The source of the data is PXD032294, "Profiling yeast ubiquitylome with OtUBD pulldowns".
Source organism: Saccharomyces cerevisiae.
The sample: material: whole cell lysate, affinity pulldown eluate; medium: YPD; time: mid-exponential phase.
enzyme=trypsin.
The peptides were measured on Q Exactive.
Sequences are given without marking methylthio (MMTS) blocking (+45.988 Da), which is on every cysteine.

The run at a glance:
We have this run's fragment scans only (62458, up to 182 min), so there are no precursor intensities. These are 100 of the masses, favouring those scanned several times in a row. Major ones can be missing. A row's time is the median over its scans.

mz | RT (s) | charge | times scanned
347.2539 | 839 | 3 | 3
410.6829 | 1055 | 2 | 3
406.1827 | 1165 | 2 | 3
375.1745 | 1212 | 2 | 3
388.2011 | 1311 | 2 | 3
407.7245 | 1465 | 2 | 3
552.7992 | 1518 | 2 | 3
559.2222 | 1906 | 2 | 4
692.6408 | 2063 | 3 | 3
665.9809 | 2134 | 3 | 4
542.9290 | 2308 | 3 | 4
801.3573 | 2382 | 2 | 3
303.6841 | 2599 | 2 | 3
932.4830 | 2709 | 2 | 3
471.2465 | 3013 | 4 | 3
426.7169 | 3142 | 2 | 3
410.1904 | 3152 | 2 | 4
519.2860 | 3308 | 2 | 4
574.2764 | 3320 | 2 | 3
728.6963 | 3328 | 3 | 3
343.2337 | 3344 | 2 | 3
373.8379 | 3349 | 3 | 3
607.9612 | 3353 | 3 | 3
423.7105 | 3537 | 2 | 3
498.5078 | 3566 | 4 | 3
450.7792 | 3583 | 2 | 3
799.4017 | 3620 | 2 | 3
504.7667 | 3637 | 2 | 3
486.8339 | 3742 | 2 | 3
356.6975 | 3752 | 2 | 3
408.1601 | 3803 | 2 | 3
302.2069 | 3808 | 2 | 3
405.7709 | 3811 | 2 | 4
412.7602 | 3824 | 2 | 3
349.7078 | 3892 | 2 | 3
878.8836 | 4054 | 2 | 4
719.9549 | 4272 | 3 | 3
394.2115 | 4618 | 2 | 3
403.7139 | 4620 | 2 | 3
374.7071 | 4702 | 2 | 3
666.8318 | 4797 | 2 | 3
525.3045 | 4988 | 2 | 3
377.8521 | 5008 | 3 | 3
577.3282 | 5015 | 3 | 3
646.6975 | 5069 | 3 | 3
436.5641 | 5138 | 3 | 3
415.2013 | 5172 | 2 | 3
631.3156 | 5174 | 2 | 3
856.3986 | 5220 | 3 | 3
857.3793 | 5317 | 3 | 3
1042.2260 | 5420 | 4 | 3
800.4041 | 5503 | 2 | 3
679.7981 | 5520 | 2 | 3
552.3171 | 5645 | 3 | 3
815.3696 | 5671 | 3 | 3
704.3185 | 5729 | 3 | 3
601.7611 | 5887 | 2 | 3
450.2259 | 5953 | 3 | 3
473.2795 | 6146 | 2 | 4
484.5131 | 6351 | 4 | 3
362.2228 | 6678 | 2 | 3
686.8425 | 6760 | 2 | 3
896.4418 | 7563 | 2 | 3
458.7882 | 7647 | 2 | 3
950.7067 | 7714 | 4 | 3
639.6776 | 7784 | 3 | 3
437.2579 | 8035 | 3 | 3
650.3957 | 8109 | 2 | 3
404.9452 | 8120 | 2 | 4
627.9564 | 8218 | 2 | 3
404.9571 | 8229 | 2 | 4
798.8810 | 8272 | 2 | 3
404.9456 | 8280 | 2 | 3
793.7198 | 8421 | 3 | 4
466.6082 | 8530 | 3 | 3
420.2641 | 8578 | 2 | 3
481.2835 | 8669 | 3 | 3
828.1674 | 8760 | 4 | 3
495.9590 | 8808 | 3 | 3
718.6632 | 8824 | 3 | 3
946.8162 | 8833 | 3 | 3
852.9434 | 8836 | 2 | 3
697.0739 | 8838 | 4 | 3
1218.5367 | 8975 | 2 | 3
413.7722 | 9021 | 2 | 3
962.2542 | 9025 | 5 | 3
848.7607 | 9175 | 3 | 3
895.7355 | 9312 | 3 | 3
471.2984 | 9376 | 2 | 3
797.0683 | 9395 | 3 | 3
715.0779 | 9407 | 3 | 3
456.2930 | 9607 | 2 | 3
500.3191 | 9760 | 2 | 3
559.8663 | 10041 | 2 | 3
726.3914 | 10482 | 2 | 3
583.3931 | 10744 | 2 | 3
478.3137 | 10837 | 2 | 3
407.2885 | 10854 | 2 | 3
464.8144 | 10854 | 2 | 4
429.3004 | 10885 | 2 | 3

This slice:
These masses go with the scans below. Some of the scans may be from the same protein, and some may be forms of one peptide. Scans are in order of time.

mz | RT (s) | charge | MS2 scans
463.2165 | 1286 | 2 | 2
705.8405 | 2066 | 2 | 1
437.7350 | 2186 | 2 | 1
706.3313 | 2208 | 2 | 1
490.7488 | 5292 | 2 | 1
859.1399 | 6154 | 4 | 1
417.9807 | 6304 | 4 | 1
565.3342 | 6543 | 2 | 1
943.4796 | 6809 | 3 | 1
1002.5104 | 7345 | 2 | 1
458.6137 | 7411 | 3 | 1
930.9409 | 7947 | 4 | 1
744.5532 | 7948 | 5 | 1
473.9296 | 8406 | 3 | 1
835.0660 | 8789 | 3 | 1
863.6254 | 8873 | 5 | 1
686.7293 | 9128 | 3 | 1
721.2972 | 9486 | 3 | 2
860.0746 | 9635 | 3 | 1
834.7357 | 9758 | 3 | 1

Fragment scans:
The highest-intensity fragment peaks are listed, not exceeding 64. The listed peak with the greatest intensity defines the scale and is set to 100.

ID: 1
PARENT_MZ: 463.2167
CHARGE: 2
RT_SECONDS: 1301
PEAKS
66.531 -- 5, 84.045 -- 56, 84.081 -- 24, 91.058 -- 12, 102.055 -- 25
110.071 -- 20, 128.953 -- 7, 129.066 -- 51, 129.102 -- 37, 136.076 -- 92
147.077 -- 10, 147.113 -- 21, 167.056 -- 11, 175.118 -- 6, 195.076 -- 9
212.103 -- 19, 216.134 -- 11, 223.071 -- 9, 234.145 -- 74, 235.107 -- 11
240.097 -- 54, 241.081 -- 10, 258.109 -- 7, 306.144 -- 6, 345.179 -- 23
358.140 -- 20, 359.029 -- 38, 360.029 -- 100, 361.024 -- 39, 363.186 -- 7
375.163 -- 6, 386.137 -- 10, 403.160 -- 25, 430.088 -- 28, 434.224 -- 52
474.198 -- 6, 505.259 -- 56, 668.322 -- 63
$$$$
Marked peaks:
147.113,y1 +K
234.145,y2 +S
363.186,y3 +E
434.224,y4 +A
505.259,y5 +A
668.322,y6 +Y
258.109,b2 +EQ
129.102,y1-H2O
216.134,y2-H2O
345.179,y3-H2O
240.097,b2-H2O
241.081,b2-NH3
403.160,b3-H2O
474.198,b4-H2O
102.055,a1
235.107,YA internal
306.144,YAA internal
84.045,immonium E-H2O
84.081,immonium K-NH3
136.076,immonium Y
Candidate: EQYAAESK (99%)
Source protein: Large ribosomal subunit protein uL18 (RPL5, P26321)

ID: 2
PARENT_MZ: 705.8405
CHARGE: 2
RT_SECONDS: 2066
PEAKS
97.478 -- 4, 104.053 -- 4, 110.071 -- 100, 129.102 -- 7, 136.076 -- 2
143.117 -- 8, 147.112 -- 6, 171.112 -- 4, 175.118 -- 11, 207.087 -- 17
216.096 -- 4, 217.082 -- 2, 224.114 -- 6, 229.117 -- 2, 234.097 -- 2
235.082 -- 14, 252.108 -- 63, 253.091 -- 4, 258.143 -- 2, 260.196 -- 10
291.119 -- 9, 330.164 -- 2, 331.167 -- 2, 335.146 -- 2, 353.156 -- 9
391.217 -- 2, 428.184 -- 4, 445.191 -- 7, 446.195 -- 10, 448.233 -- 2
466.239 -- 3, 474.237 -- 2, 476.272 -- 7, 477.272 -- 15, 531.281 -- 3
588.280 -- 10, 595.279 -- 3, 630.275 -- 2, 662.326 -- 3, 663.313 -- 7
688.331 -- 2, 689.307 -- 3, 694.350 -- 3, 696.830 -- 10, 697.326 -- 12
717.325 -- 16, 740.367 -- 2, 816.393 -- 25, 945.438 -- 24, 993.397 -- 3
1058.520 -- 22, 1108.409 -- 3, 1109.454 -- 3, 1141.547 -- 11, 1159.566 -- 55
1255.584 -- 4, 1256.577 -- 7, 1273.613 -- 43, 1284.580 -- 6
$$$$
Marked peaks:
175.118,y1 +R
474.237,y4 +NNA
588.280,y5 +N
717.325,y6 +E
816.393,y7 +V
945.438,y8 +E
1058.520,y9 +L
1159.566,y10 +T
1273.613,y11 +N
252.108,b2 +HN
353.156,b3 +T
466.239,b4 +L
595.279,b5 +E
694.350,b6 +V
1141.547,y10-H2O
1256.577,y11-NH3
234.097,b2-H2O
235.082,b2-NH3
335.146,b3-H2O
448.233,b4-H2O
224.114,a2
696.830,parent-H2O(2+)
697.326,parent-NH3(2+)
216.096,NT internal
229.117,EV internal
110.071,immonium H
Candidate: HNTLEVENNNAR (99%)
Source protein: Alpha-factor-transporting ATPase (STE6, P12866)

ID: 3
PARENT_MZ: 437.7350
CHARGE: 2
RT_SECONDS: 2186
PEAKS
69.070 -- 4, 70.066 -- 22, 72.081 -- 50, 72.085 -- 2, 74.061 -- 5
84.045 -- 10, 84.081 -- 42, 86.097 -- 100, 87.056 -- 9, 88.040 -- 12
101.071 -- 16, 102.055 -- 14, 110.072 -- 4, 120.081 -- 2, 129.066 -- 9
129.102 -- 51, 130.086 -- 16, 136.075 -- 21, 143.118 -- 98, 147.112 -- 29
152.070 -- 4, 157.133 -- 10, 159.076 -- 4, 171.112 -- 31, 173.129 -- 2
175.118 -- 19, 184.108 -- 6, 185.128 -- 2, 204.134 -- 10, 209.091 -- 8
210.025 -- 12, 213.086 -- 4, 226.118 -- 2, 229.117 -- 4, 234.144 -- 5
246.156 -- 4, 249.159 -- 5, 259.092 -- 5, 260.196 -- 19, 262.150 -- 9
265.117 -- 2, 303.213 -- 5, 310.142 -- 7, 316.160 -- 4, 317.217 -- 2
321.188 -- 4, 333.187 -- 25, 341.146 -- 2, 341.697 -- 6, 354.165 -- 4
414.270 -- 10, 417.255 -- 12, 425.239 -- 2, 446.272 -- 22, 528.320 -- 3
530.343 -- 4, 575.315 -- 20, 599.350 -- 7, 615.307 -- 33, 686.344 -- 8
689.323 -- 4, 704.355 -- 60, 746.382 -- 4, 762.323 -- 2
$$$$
Marked peaks:
175.118,y1 +R
262.150,y2 +S
333.187,y3 +A
446.272,y4 +I
575.315,y5 +E
704.355,y6 +E
171.112,b2 +AV
316.160,y3-NH3
686.344,y6-H2O
143.118,a2
157.133,IA-CO internal
159.076,AS internal
185.128,IA internal
229.117,VE internal
259.092,EE internal
72.081,immonium V
84.045,immonium E-H2O
86.097,immonium L/I
102.055,immonium E
Candidate: AVEEIASR (99%)
Source protein: Protein SLY1 (SLY1, P22213)

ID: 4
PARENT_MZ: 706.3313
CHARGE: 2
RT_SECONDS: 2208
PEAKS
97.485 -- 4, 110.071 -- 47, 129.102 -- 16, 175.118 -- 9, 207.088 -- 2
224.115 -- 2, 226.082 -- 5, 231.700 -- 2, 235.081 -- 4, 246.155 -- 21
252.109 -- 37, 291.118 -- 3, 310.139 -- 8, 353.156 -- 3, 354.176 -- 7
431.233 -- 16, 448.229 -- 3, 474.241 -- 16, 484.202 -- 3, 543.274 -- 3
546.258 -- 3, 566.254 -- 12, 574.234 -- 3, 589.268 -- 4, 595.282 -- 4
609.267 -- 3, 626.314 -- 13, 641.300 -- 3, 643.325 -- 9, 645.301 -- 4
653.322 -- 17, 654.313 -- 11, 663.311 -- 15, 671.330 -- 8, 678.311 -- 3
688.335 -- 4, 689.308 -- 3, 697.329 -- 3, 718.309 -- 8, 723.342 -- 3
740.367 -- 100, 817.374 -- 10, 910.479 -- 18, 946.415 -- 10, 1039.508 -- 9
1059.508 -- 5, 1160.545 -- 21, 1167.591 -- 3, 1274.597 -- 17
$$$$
Compared with scan 2, the neutral mass is about 0.98 Da heavier. Shared peaks include scan 2's b2, b3, b5, y1 and y4. Moved by the same mass: scan 2's y5 to 589.268, y6 to 718.309, y7 to 817.374, y8 to 946.415, y9 to 1059.508.
Marked peaks:
175.118,y1 +R
246.155,y2 +A
474.241,y4 +NN
589.268,y5 +N(deam)
718.309,y6 +E
817.374,y7 +V
946.415,y8 +E
1059.508,y9 +L
1160.545,y10 +T
1274.597,y11 +N
252.109,b2 +HN
353.156,b3 +T
595.282,b5 +LE
235.081,b2-NH3
448.229,b4-H2O
224.115,a2
697.329,parent-H2O(2+)
110.071,immonium H
Candidate: HNTLEVEN(deam)NNAR (95%)
Source protein: Alpha-factor-transporting ATPase (STE6, P12866)

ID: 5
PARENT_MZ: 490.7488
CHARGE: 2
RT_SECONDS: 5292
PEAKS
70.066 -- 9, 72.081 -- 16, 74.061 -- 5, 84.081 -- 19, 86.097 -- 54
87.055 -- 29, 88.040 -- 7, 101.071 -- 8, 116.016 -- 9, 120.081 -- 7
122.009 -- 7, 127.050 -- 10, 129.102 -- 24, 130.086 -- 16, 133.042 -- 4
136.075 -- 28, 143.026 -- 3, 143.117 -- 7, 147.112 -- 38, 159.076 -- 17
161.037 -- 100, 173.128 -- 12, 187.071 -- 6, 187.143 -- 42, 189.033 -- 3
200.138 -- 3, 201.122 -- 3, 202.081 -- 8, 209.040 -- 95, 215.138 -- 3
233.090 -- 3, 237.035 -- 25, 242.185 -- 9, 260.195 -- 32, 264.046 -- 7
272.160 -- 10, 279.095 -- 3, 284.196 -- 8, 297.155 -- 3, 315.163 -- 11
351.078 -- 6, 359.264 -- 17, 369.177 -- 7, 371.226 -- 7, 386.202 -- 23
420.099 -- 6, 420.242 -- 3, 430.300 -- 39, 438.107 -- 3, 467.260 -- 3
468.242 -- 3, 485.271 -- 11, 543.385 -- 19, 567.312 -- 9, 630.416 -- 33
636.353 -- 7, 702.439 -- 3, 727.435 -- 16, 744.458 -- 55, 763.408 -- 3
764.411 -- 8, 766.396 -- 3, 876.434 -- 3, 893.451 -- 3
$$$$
Marked peaks:
147.112,y1 +K
260.195,y2 +L
359.264,y3 +V
430.300,y4 +A
543.385,y5 +I
630.416,y6 +S
744.458,y7 +N
893.451,y8 +C
237.035,b2 +SC
351.078,b3 +N
438.107,b4 +S
129.102,y1-H2O
130.086,y1-NH3
242.185,y2-H2O
727.435,y7-NH3
876.434,y8-NH3
420.099,b4-H2O
209.040,a2
173.128,SI-CO internal
201.122,SI internal
202.081,NS internal
264.046,CN internal
272.160,SIA internal
284.196,IAV internal
297.155,NSI-H2O internal
315.163,NSI internal
371.226,SIAV internal
386.202,NSIA internal
72.081,immonium V
84.081,immonium K-NH3
86.097,immonium L/I
87.055,immonium N
Candidate: SCNSIAVLK (99%)
Source protein: Alpha-factor-transporting ATPase (STE6, P12866)

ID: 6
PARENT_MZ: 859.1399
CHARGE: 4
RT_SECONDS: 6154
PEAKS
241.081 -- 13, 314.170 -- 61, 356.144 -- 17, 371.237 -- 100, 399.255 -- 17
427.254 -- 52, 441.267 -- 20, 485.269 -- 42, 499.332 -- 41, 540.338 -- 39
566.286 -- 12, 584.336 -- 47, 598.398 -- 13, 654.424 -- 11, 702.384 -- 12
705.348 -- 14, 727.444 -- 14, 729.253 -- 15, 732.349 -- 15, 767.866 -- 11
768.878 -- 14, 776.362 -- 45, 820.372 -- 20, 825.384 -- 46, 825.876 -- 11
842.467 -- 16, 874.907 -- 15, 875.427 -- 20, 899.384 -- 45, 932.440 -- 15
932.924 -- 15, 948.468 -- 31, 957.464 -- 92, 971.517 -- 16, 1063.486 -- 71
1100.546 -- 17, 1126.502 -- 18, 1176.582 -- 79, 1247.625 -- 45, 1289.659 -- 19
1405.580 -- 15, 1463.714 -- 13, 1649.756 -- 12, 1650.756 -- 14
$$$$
Marked peaks:
371.237,y3 +PVR
499.332,y4 +K
598.398,y5 +V
727.444,y6 +E
842.467,y7 +D
971.517,y8 +E
1100.546,y9 +E
1247.625,y10 +F
1463.714,y12 +SE
732.349,y12(2+)
767.866,y13(2+) +A
1649.756,y14 +D
825.384,y14(2+)
874.907,y15(2+) +V
932.440,y16(2+) +D
485.269,b5
584.336,b6 +V
957.464,b10
1650.756,y30-H2O(2+)
356.144,PEE internal
729.253,PEEEED internal
Candidate: DKGAIVSGDNPEEEEDVDASEFEEDEVKPVR (99%)
Source protein: Phospholipid-transporting ATPase accessory subunit LEM3 (LEM3, P42838)

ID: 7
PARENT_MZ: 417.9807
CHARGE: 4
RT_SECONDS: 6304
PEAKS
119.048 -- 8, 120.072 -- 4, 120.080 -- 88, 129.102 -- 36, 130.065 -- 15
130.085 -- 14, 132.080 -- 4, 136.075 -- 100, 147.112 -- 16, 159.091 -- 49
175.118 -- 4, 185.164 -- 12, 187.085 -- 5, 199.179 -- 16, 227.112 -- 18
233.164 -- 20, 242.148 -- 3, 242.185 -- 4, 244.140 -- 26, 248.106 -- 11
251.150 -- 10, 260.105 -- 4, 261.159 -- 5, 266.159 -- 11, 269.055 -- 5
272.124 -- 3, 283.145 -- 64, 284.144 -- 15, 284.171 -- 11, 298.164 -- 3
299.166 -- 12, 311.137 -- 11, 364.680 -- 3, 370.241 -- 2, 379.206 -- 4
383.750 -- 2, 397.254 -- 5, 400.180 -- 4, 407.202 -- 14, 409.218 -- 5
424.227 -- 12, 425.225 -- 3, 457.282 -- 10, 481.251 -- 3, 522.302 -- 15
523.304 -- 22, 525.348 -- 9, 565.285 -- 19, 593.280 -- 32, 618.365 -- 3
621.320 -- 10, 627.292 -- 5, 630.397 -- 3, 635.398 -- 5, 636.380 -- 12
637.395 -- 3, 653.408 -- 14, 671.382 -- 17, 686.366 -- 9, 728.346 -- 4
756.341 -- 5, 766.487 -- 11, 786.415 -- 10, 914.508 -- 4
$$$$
Marked peaks:
147.112,y1 +K
284.171,y2 +H
397.254,y3 +L
525.348,y4 +K
653.408,y5 +Q
766.487,y6 +L
383.750,y6(2+)
457.282,y7(2+) +F
244.140,b2 +SR
407.202,b3 +Y
593.280,b4 +W
756.341,b5 +Y
129.102,y1-H2O
130.085,y1-NH3
266.159,y2-H2O
636.380,y5-NH3
227.112,b2-NH3
379.206,a3
565.285,a4
728.346,a5
233.164,FL-CO internal
242.148,LQ internal
242.185,KL internal
251.150,LH internal
261.159,FL internal
283.145,YF-CO internal
311.137,YF internal
370.241,LQK internal
120.080,immonium F
136.075,immonium Y
159.091,immonium W
Candidate: SRYWYFLQKLHK (99%)
Source protein: Large ribosomal subunit protein eL20A (RPL20A, P0CX23)

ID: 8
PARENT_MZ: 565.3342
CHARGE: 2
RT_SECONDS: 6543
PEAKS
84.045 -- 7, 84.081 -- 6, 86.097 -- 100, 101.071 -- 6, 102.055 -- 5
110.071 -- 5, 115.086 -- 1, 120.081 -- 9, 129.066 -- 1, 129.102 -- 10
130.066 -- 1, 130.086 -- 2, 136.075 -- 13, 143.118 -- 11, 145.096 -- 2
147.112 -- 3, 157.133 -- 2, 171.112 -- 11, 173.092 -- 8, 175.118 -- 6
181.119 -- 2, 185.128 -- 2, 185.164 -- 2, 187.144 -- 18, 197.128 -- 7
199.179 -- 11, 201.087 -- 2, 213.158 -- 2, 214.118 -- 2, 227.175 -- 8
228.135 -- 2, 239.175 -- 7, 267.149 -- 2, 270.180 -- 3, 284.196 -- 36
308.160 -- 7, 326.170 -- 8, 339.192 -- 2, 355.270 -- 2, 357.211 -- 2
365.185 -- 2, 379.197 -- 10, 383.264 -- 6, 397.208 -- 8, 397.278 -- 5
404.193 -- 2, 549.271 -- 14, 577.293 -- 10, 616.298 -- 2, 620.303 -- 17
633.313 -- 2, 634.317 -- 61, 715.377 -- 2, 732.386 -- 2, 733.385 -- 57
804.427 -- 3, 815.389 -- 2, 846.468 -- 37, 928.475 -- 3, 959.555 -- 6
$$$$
Marked peaks:
175.118,y1 +R
634.317,y5
733.385,y6 +V
846.468,y7 +I
959.555,y8 +I
171.112,b2 +GI
284.196,b3 +I
397.278,b4 +I
715.377,y6-H2O
143.118,a2
185.164,IV-CO internal
199.179,II-CO internal
213.158,IV internal
227.175,II internal
86.097,immonium L/I
Candidate: GIIIVDSTRR (75%)
Source protein: tRNA A64-2'-O-ribosylphosphate transferase (RIT1, P23796), if the peptide is right

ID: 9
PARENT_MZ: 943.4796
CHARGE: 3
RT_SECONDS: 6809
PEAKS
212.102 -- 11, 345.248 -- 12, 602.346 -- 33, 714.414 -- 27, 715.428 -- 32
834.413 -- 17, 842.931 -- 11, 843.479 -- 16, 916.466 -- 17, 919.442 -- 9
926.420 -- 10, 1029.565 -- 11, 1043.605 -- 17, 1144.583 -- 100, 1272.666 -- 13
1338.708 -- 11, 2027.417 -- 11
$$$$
Marked peaks:
345.248,y3 +VVK
602.346,y5 +QE
715.428,y6 +I
843.479,y7 +Q
1043.605,y9 +TV
1272.666,y11 +ND
842.931,y15(2+)
714.414,b7
916.466,b9 +SD
1029.565,b10 +L
1144.583,b11 +D
834.413,y15-NH3(2+)
212.102,PN internal
Candidate: KTGVTNISDLDPNSNNDTVQIQEVVK (90%)
Source protein: Protein SLY1 (SLY1, P22213)

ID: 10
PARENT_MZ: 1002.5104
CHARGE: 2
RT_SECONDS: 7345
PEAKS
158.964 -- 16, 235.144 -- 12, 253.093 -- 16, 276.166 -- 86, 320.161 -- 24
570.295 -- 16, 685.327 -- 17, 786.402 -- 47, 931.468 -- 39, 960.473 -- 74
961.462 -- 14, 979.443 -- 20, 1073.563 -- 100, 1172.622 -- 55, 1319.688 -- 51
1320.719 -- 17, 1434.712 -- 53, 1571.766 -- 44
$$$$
Marked peaks:
276.166,y2 +TR
786.402,y7
960.473,y9 +SS
1073.563,y10 +I
1172.622,y11 +V
1319.688,y12 +F
1434.712,y13 +D
1571.766,y14 +H
320.161,b3 +YVG
570.295,b5 +IH
685.327,b6 +D
931.468,b8 +FV
235.144,a2
253.093,HD internal
Candidate: YVGIHDFVISSPQGLDTR (99%)
Source protein: Alpha-factor-transporting ATPase (STE6, P12866)

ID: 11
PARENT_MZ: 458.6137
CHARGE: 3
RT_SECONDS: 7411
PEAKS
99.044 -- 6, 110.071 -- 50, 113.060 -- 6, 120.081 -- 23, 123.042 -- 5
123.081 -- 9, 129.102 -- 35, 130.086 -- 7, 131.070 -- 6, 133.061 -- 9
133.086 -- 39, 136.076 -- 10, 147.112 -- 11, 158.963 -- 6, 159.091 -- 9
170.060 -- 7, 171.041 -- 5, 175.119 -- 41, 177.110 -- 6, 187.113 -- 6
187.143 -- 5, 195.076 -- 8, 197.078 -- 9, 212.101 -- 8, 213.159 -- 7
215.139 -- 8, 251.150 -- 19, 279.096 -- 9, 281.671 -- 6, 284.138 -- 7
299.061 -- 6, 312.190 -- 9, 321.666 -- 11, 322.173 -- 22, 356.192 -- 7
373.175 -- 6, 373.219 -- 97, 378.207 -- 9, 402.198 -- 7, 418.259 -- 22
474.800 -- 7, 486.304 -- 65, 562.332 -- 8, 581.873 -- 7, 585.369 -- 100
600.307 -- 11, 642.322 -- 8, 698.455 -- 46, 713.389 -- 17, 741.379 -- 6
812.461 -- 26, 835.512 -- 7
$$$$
Marked peaks:
175.119,y1 +R
373.219,y3 +PT
187.113,y3(2+)
486.304,y4 +L
585.369,y5 +V
698.455,y6 +I
835.512,y7 +H
418.259,y7(2+)
474.800,y8(2+) +L
581.873,y10(2+) +TL
212.101,b2 +NP
356.192,y3-NH3
195.076,b2-NH3
187.143,TL-CO internal
213.159,IV internal
215.139,TL internal
251.150,LH internal
312.190,PTL internal
562.332,PTLLH internal
110.071,immonium H
Candidate: NPTLLHIVLPTR (99%)
Source protein: Alcohol O-acetyltransferase 1 (ATF1, P40353)

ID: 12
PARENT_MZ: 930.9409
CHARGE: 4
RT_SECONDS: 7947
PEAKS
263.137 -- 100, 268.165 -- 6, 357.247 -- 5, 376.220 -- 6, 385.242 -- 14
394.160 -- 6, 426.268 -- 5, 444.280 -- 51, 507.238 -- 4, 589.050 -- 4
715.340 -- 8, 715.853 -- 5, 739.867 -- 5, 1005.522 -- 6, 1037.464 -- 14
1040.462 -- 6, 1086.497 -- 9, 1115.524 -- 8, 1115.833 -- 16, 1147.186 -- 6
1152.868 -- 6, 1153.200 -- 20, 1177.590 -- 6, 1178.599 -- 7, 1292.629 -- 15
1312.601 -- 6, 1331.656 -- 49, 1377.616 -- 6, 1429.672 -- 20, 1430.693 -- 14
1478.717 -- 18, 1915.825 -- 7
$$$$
Marked peaks:
444.280,y4
1005.522,y9
1177.590,y11 +AT
1292.629,y12 +D
1429.672,y13 +H
715.340,y13(2+)
1152.868,y31(3+)
263.137,b2 +YV
376.220,b3 +L
426.268,y4-H2O
1377.616,b25-NH3(2+)
394.160,YET internal
1153.200,y31(3+) M+1
1178.599,y11 M+1
Candidate: YVLSFSEDQIRGEDASYETVHDATGINCKPLSK as its M+2 isotope (60%)
Source protein: Phospholipid-transporting ATPase accessory subunit LEM3 (LEM3, P42838), if the peptide is right

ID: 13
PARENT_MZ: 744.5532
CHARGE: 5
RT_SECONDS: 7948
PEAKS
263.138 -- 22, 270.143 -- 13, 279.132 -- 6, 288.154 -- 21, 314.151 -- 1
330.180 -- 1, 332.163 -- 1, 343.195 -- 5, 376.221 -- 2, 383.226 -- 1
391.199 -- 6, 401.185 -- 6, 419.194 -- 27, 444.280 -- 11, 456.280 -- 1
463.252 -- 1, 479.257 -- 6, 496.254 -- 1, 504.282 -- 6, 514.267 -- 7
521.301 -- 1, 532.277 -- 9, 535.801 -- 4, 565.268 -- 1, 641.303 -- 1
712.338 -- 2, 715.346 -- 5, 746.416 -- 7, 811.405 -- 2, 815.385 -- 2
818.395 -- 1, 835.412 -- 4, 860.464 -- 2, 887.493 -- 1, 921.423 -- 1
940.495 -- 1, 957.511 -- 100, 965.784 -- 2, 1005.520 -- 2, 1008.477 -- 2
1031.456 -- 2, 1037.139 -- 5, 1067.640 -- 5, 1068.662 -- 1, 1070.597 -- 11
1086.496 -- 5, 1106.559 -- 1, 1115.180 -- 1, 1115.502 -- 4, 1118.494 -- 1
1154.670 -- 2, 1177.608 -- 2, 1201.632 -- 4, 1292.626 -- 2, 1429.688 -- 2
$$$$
Marked peaks:
444.280,y4
835.412,y7 +NCK
1005.520,y9 +GI
1106.559,y10 +T
1177.608,y11 +A
1292.626,y12 +D
1429.688,y13 +H
715.346,y13(2+)
641.303,y17(3+)
1037.139,y28(3+)
1115.180,y30(3+) +SF
263.138,b2 +YV
376.221,b3 +L
463.252,b4 +S
818.395,y7-NH3
Candidate: YVLSFSEDQIRGEDASYETVHDATGINCKPLSK (90%)
Source protein: Phospholipid-transporting ATPase accessory subunit LEM3 (LEM3, P42838)
Apparently also in the isolation window: SSLMIPNPQQFVK, 2+, precursor 744.90. Ions: b3 288.154, b4 419.194, b5 532.277, y6 746.416, y7 860.464, y8 957.511, y9 1070.597, y10 1201.632

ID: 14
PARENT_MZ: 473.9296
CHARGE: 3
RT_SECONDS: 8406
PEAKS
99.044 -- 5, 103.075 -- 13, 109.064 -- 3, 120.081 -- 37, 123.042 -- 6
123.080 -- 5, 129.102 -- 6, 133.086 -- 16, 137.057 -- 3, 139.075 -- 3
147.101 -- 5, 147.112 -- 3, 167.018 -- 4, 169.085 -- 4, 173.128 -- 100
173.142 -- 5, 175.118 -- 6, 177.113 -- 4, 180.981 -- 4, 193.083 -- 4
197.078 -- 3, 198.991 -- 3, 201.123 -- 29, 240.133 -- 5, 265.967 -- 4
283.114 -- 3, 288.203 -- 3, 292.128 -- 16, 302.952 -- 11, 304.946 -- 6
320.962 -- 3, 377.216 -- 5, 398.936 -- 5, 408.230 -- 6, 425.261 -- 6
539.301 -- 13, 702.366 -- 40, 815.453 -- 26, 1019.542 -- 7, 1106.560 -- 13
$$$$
Marked peaks:
175.118,y1 +R
288.203,y2 +L
425.261,y3 +H
539.301,y4 +N
702.366,y5 +Y
815.453,y6 +I
408.230,y6(2+)
1019.542,y8 +GF
1106.560,y9 +S
201.123,b2 +SL
173.128,a2
292.128,SGF internal
120.081,immonium F
Candidate: SLLSGFIYNHLR (99%)
Source protein: Alcohol O-acetyltransferase 1 (ATF1, P40353)

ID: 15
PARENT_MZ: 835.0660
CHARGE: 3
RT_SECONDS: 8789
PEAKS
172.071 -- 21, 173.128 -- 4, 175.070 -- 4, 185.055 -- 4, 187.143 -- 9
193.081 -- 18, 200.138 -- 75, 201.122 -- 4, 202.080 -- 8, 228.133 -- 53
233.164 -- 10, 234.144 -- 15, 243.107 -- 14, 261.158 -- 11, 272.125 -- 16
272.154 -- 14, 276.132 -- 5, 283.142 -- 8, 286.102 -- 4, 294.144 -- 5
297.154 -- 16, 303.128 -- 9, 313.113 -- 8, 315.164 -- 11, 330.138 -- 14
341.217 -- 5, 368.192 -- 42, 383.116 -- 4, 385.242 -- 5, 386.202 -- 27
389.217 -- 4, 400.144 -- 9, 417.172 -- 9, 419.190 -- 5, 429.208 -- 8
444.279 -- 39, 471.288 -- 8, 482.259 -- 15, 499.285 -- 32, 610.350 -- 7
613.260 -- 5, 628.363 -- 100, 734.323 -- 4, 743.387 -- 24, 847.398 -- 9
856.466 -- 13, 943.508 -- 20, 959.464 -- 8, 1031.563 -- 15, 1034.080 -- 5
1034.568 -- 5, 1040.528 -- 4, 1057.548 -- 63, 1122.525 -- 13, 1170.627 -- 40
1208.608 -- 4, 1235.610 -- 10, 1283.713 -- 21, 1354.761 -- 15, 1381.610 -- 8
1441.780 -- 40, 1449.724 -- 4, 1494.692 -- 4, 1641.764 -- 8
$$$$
Marked peaks:
193.081,y2 +SS
172.071,b2 +GN
1381.610,b12
1494.692,b13 +L
1641.764,b14 +F
175.070,y2-H2O
303.128,y3-H2O
417.172,y4-H2O
Candidate: GNFDTLYNNRGELFQIVSNQSS (60%)
Source protein: Alpha-factor-transporting ATPase (STE6, P12866), if the peptide is right

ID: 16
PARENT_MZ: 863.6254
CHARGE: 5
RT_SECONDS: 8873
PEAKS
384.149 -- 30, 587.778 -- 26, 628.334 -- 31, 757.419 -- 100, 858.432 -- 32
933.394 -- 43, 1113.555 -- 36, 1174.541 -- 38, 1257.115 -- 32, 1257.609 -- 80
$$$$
Marked peaks:
757.419,y6
Candidate: TICIDLNNVTTFDGDLVFKNKLGDVVGMEPICFNLAHR (35%)

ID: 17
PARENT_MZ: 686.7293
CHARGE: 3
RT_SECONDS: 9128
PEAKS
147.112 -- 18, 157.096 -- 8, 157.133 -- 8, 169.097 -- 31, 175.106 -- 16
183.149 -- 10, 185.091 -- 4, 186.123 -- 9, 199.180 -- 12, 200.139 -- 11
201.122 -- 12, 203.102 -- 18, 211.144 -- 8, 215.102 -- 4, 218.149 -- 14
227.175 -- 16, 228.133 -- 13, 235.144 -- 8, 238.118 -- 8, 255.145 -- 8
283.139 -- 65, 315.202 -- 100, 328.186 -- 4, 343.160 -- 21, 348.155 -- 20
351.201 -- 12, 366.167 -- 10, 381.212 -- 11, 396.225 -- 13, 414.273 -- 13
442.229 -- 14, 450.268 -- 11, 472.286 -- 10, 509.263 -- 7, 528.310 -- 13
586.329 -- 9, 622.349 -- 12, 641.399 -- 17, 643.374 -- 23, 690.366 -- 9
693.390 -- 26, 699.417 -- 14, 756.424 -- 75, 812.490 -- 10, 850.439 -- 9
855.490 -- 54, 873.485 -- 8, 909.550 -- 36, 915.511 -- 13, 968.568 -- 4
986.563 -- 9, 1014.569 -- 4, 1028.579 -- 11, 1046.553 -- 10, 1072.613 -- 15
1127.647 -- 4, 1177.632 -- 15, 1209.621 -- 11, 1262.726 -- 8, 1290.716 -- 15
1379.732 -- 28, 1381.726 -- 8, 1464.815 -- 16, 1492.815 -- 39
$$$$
Marked peaks:
472.286,y4
586.329,y5 +N
699.417,y6 +L
812.490,y7 +L
909.550,y8 +P
1072.613,y9 +Y
873.485,b8
986.563,b9 +I
228.133,y4-NH3(2+)
Candidate: KLAFPTNTIYPLLNPSLR (90%)
Source protein: Protein HIR2 (HIR2, P32480)

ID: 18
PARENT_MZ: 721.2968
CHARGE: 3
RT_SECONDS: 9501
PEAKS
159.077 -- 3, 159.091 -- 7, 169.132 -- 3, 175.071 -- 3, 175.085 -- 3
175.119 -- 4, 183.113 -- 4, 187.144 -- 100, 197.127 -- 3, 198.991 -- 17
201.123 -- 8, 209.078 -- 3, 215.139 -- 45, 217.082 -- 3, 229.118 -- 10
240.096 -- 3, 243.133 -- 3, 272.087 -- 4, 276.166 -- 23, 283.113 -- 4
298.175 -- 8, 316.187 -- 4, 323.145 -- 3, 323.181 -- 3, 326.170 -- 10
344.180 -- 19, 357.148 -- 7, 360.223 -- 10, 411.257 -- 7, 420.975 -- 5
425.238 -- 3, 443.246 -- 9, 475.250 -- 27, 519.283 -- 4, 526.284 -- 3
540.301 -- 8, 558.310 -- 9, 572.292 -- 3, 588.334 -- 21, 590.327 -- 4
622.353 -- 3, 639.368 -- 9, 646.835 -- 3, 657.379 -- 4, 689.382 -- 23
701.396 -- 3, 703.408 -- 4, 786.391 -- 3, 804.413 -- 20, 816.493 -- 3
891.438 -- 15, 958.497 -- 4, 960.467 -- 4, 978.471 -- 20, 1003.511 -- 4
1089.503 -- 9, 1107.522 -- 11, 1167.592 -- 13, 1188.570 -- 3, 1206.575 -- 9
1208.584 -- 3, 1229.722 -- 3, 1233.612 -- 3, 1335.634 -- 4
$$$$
Marked peaks: -
Candidate: no peptide assigned

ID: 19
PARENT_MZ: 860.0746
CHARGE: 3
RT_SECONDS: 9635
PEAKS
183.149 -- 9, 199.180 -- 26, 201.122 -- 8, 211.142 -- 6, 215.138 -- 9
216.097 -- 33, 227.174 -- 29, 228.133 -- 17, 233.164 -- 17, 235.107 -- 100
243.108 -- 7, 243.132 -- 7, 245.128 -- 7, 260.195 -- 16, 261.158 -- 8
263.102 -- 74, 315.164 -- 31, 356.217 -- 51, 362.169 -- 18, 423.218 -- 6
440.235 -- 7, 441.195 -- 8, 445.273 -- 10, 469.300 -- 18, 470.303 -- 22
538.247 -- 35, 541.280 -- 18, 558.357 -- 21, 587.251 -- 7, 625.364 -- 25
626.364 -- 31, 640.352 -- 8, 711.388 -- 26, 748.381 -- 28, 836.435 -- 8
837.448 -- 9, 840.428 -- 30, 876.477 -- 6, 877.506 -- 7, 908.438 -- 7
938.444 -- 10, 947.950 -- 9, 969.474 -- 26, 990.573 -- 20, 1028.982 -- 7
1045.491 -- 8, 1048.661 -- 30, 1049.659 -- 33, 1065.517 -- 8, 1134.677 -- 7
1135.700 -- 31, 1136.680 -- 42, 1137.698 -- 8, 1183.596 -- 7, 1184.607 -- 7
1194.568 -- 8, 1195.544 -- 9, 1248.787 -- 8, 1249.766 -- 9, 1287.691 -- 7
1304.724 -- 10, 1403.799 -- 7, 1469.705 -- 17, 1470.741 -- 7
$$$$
Marked peaks:
260.195,y2 +LK
445.273,y4 +NA
558.357,y5 +I
836.435,y7 +YD
1065.517,y9 +ND
1194.568,y10 +E
1469.705,y12 +FK
938.444,y15(2+) +ENY
263.102,b2 +DF
362.169,b3 +V
587.251,b5-NH3
235.107,a2
Candidate: DFVQNVENYFKENDYDINALK (99%)
Source protein: Protein SLY1 (SLY1, P22213)
Apparently also in the isolation window: LIELISPVIIPLGNPK, 2+, precursor 858.54. Ions: b2 227.174, b3 356.217, b4 469.300, y6 625.364, y11 1134.677

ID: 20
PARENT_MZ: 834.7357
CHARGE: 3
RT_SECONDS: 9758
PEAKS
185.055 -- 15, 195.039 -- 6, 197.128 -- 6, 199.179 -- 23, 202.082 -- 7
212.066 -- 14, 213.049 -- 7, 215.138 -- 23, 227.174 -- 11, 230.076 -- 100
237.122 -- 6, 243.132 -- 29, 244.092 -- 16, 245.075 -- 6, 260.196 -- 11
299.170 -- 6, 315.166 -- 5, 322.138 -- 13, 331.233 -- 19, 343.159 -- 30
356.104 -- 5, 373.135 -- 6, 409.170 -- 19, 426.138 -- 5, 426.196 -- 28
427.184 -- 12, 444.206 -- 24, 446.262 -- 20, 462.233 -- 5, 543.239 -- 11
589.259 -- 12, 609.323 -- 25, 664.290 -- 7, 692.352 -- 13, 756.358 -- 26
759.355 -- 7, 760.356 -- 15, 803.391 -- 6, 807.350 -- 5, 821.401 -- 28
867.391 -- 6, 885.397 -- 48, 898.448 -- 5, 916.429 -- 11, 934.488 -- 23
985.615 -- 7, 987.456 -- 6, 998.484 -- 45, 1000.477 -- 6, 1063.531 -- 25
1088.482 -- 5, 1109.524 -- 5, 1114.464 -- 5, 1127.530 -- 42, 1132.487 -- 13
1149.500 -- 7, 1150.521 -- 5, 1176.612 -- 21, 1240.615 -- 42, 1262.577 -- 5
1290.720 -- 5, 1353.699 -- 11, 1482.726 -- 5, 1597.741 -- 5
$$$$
Marked peaks:
260.196,y2 +LK
331.233,y3 +A
446.262,y4 +D
609.323,y5 +Y
756.358,y6 +M(ox)
885.397,y7 +E
998.484,y8 +I
1127.530,y9 +E
1240.615,y10 +L
1353.699,y11 +I
1482.726,y12 +E
1597.741,y13 +D
230.076,b2 +DN
343.159,b3 +L
444.206,b4 +T
664.290,b6 +YG
1149.500,b10
1262.577,b11 +I
821.401,y7-CH4SO
867.391,y7-H2O
934.488,y8-CH4SO
1063.531,y9-CH4SO
1109.524,y9-H2O
1176.612,y10-CH4SO
212.066,b2-H2O
213.049,b2-NH3
426.196,b4-H2O
427.184,b4-NH3
589.259,b5-H2O
759.355,b7-H2O
760.356,b7-NH3
1132.487,b10-NH3
202.082,a2
315.166,a3
197.128,LT-H2O internal
199.179,IL-CO internal
215.138,LT internal
227.174,IL internal
243.132,EI internal
244.092,QD internal
245.075,DE internal
299.170,GLQ internal
322.138,TYG internal
373.135,QDE internal
462.233,YGLQ internal
Candidate: DNLTYGLQDEILEIEM(ox)YDALK (99%)
Source protein: Alpha-factor-transporting ATPase (STE6, P12866)

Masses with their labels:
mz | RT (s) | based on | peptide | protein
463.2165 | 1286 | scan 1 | EQYAAESK | RPL5
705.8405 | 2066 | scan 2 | HNTLEVENNNAR | STE6
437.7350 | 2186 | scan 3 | AVEEIASR | SLY1
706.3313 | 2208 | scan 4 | HNTLEVEN(deam)NNAR | STE6
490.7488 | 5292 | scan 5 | SCNSIAVLK | STE6
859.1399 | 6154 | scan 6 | DKGAIVSGDNPEEEEDVDASEFEEDEVKPVR | LEM3
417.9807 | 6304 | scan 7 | SRYWYFLQKLHK | RPL20A
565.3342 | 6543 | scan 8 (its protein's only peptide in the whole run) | GIIIVDSTRR (uncertain) | RIT1, if the peptide is right (rests on one peptide)
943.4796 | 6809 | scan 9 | KTGVTNISDLDPNSNNDTVQIQEVVK | SLY1
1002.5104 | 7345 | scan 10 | YVGIHDFVISSPQGLDTR | STE6
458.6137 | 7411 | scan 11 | NPTLLHIVLPTR | ATF1
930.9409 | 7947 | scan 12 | YVLSFSEDQIRGEDASYETVHDATGINCKPLSK as its M+2 isotope (uncertain) | LEM3, if the peptide is right
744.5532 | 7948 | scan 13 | YVLSFSEDQIRGEDASYETVHDATGINCKPLSK | LEM3
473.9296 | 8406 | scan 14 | SLLSGFIYNHLR | ATF1
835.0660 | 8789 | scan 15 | GNFDTLYNNRGELFQIVSNQSS (uncertain) | STE6, if the peptide is right
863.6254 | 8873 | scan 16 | TICIDLNNVTTFDGDLVFKNKLGDVVGMEPICFNLAHR (only a guess) | -
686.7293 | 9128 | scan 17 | KLAFPTNTIYPLLNPSLR | HIR2
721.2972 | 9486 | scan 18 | unknown | -
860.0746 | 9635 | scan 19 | DFVQNVENYFKENDYDINALK | SLY1
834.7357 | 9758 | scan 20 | DNLTYGLQDEILEIEM(ox)YDALK | STE6

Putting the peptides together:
- Scans 2, 4, 5, 10 and 20: 4 peptides of Alpha-factor-transporting ATPase (STE6, P12866). These scans cover residues 1023-1034, 1146-1184 and 1253-1261 of its 1290 residues. Scan 15 may belong here too.
- Scans 3, 9 and 19: 3 peptides of Protein SLY1 (SLY1, P22213). These scans cover residues 2-9, 360-385 and 468-488 of its 666 residues.
- Scans 6 and 13: 2 peptides of Phospholipid-transporting ATPase accessory subunit LEM3 (LEM3, P42838). These scans cover residues 17-47 and 189-221 of its 414 residues. Scan 12 may belong here too.
- Scans 11 and 14: 2 peptides of Alcohol O-acetyltransferase 1 (ATF1, P40353). These scans cover residues 74-85 and 256-267 of its 525 residues.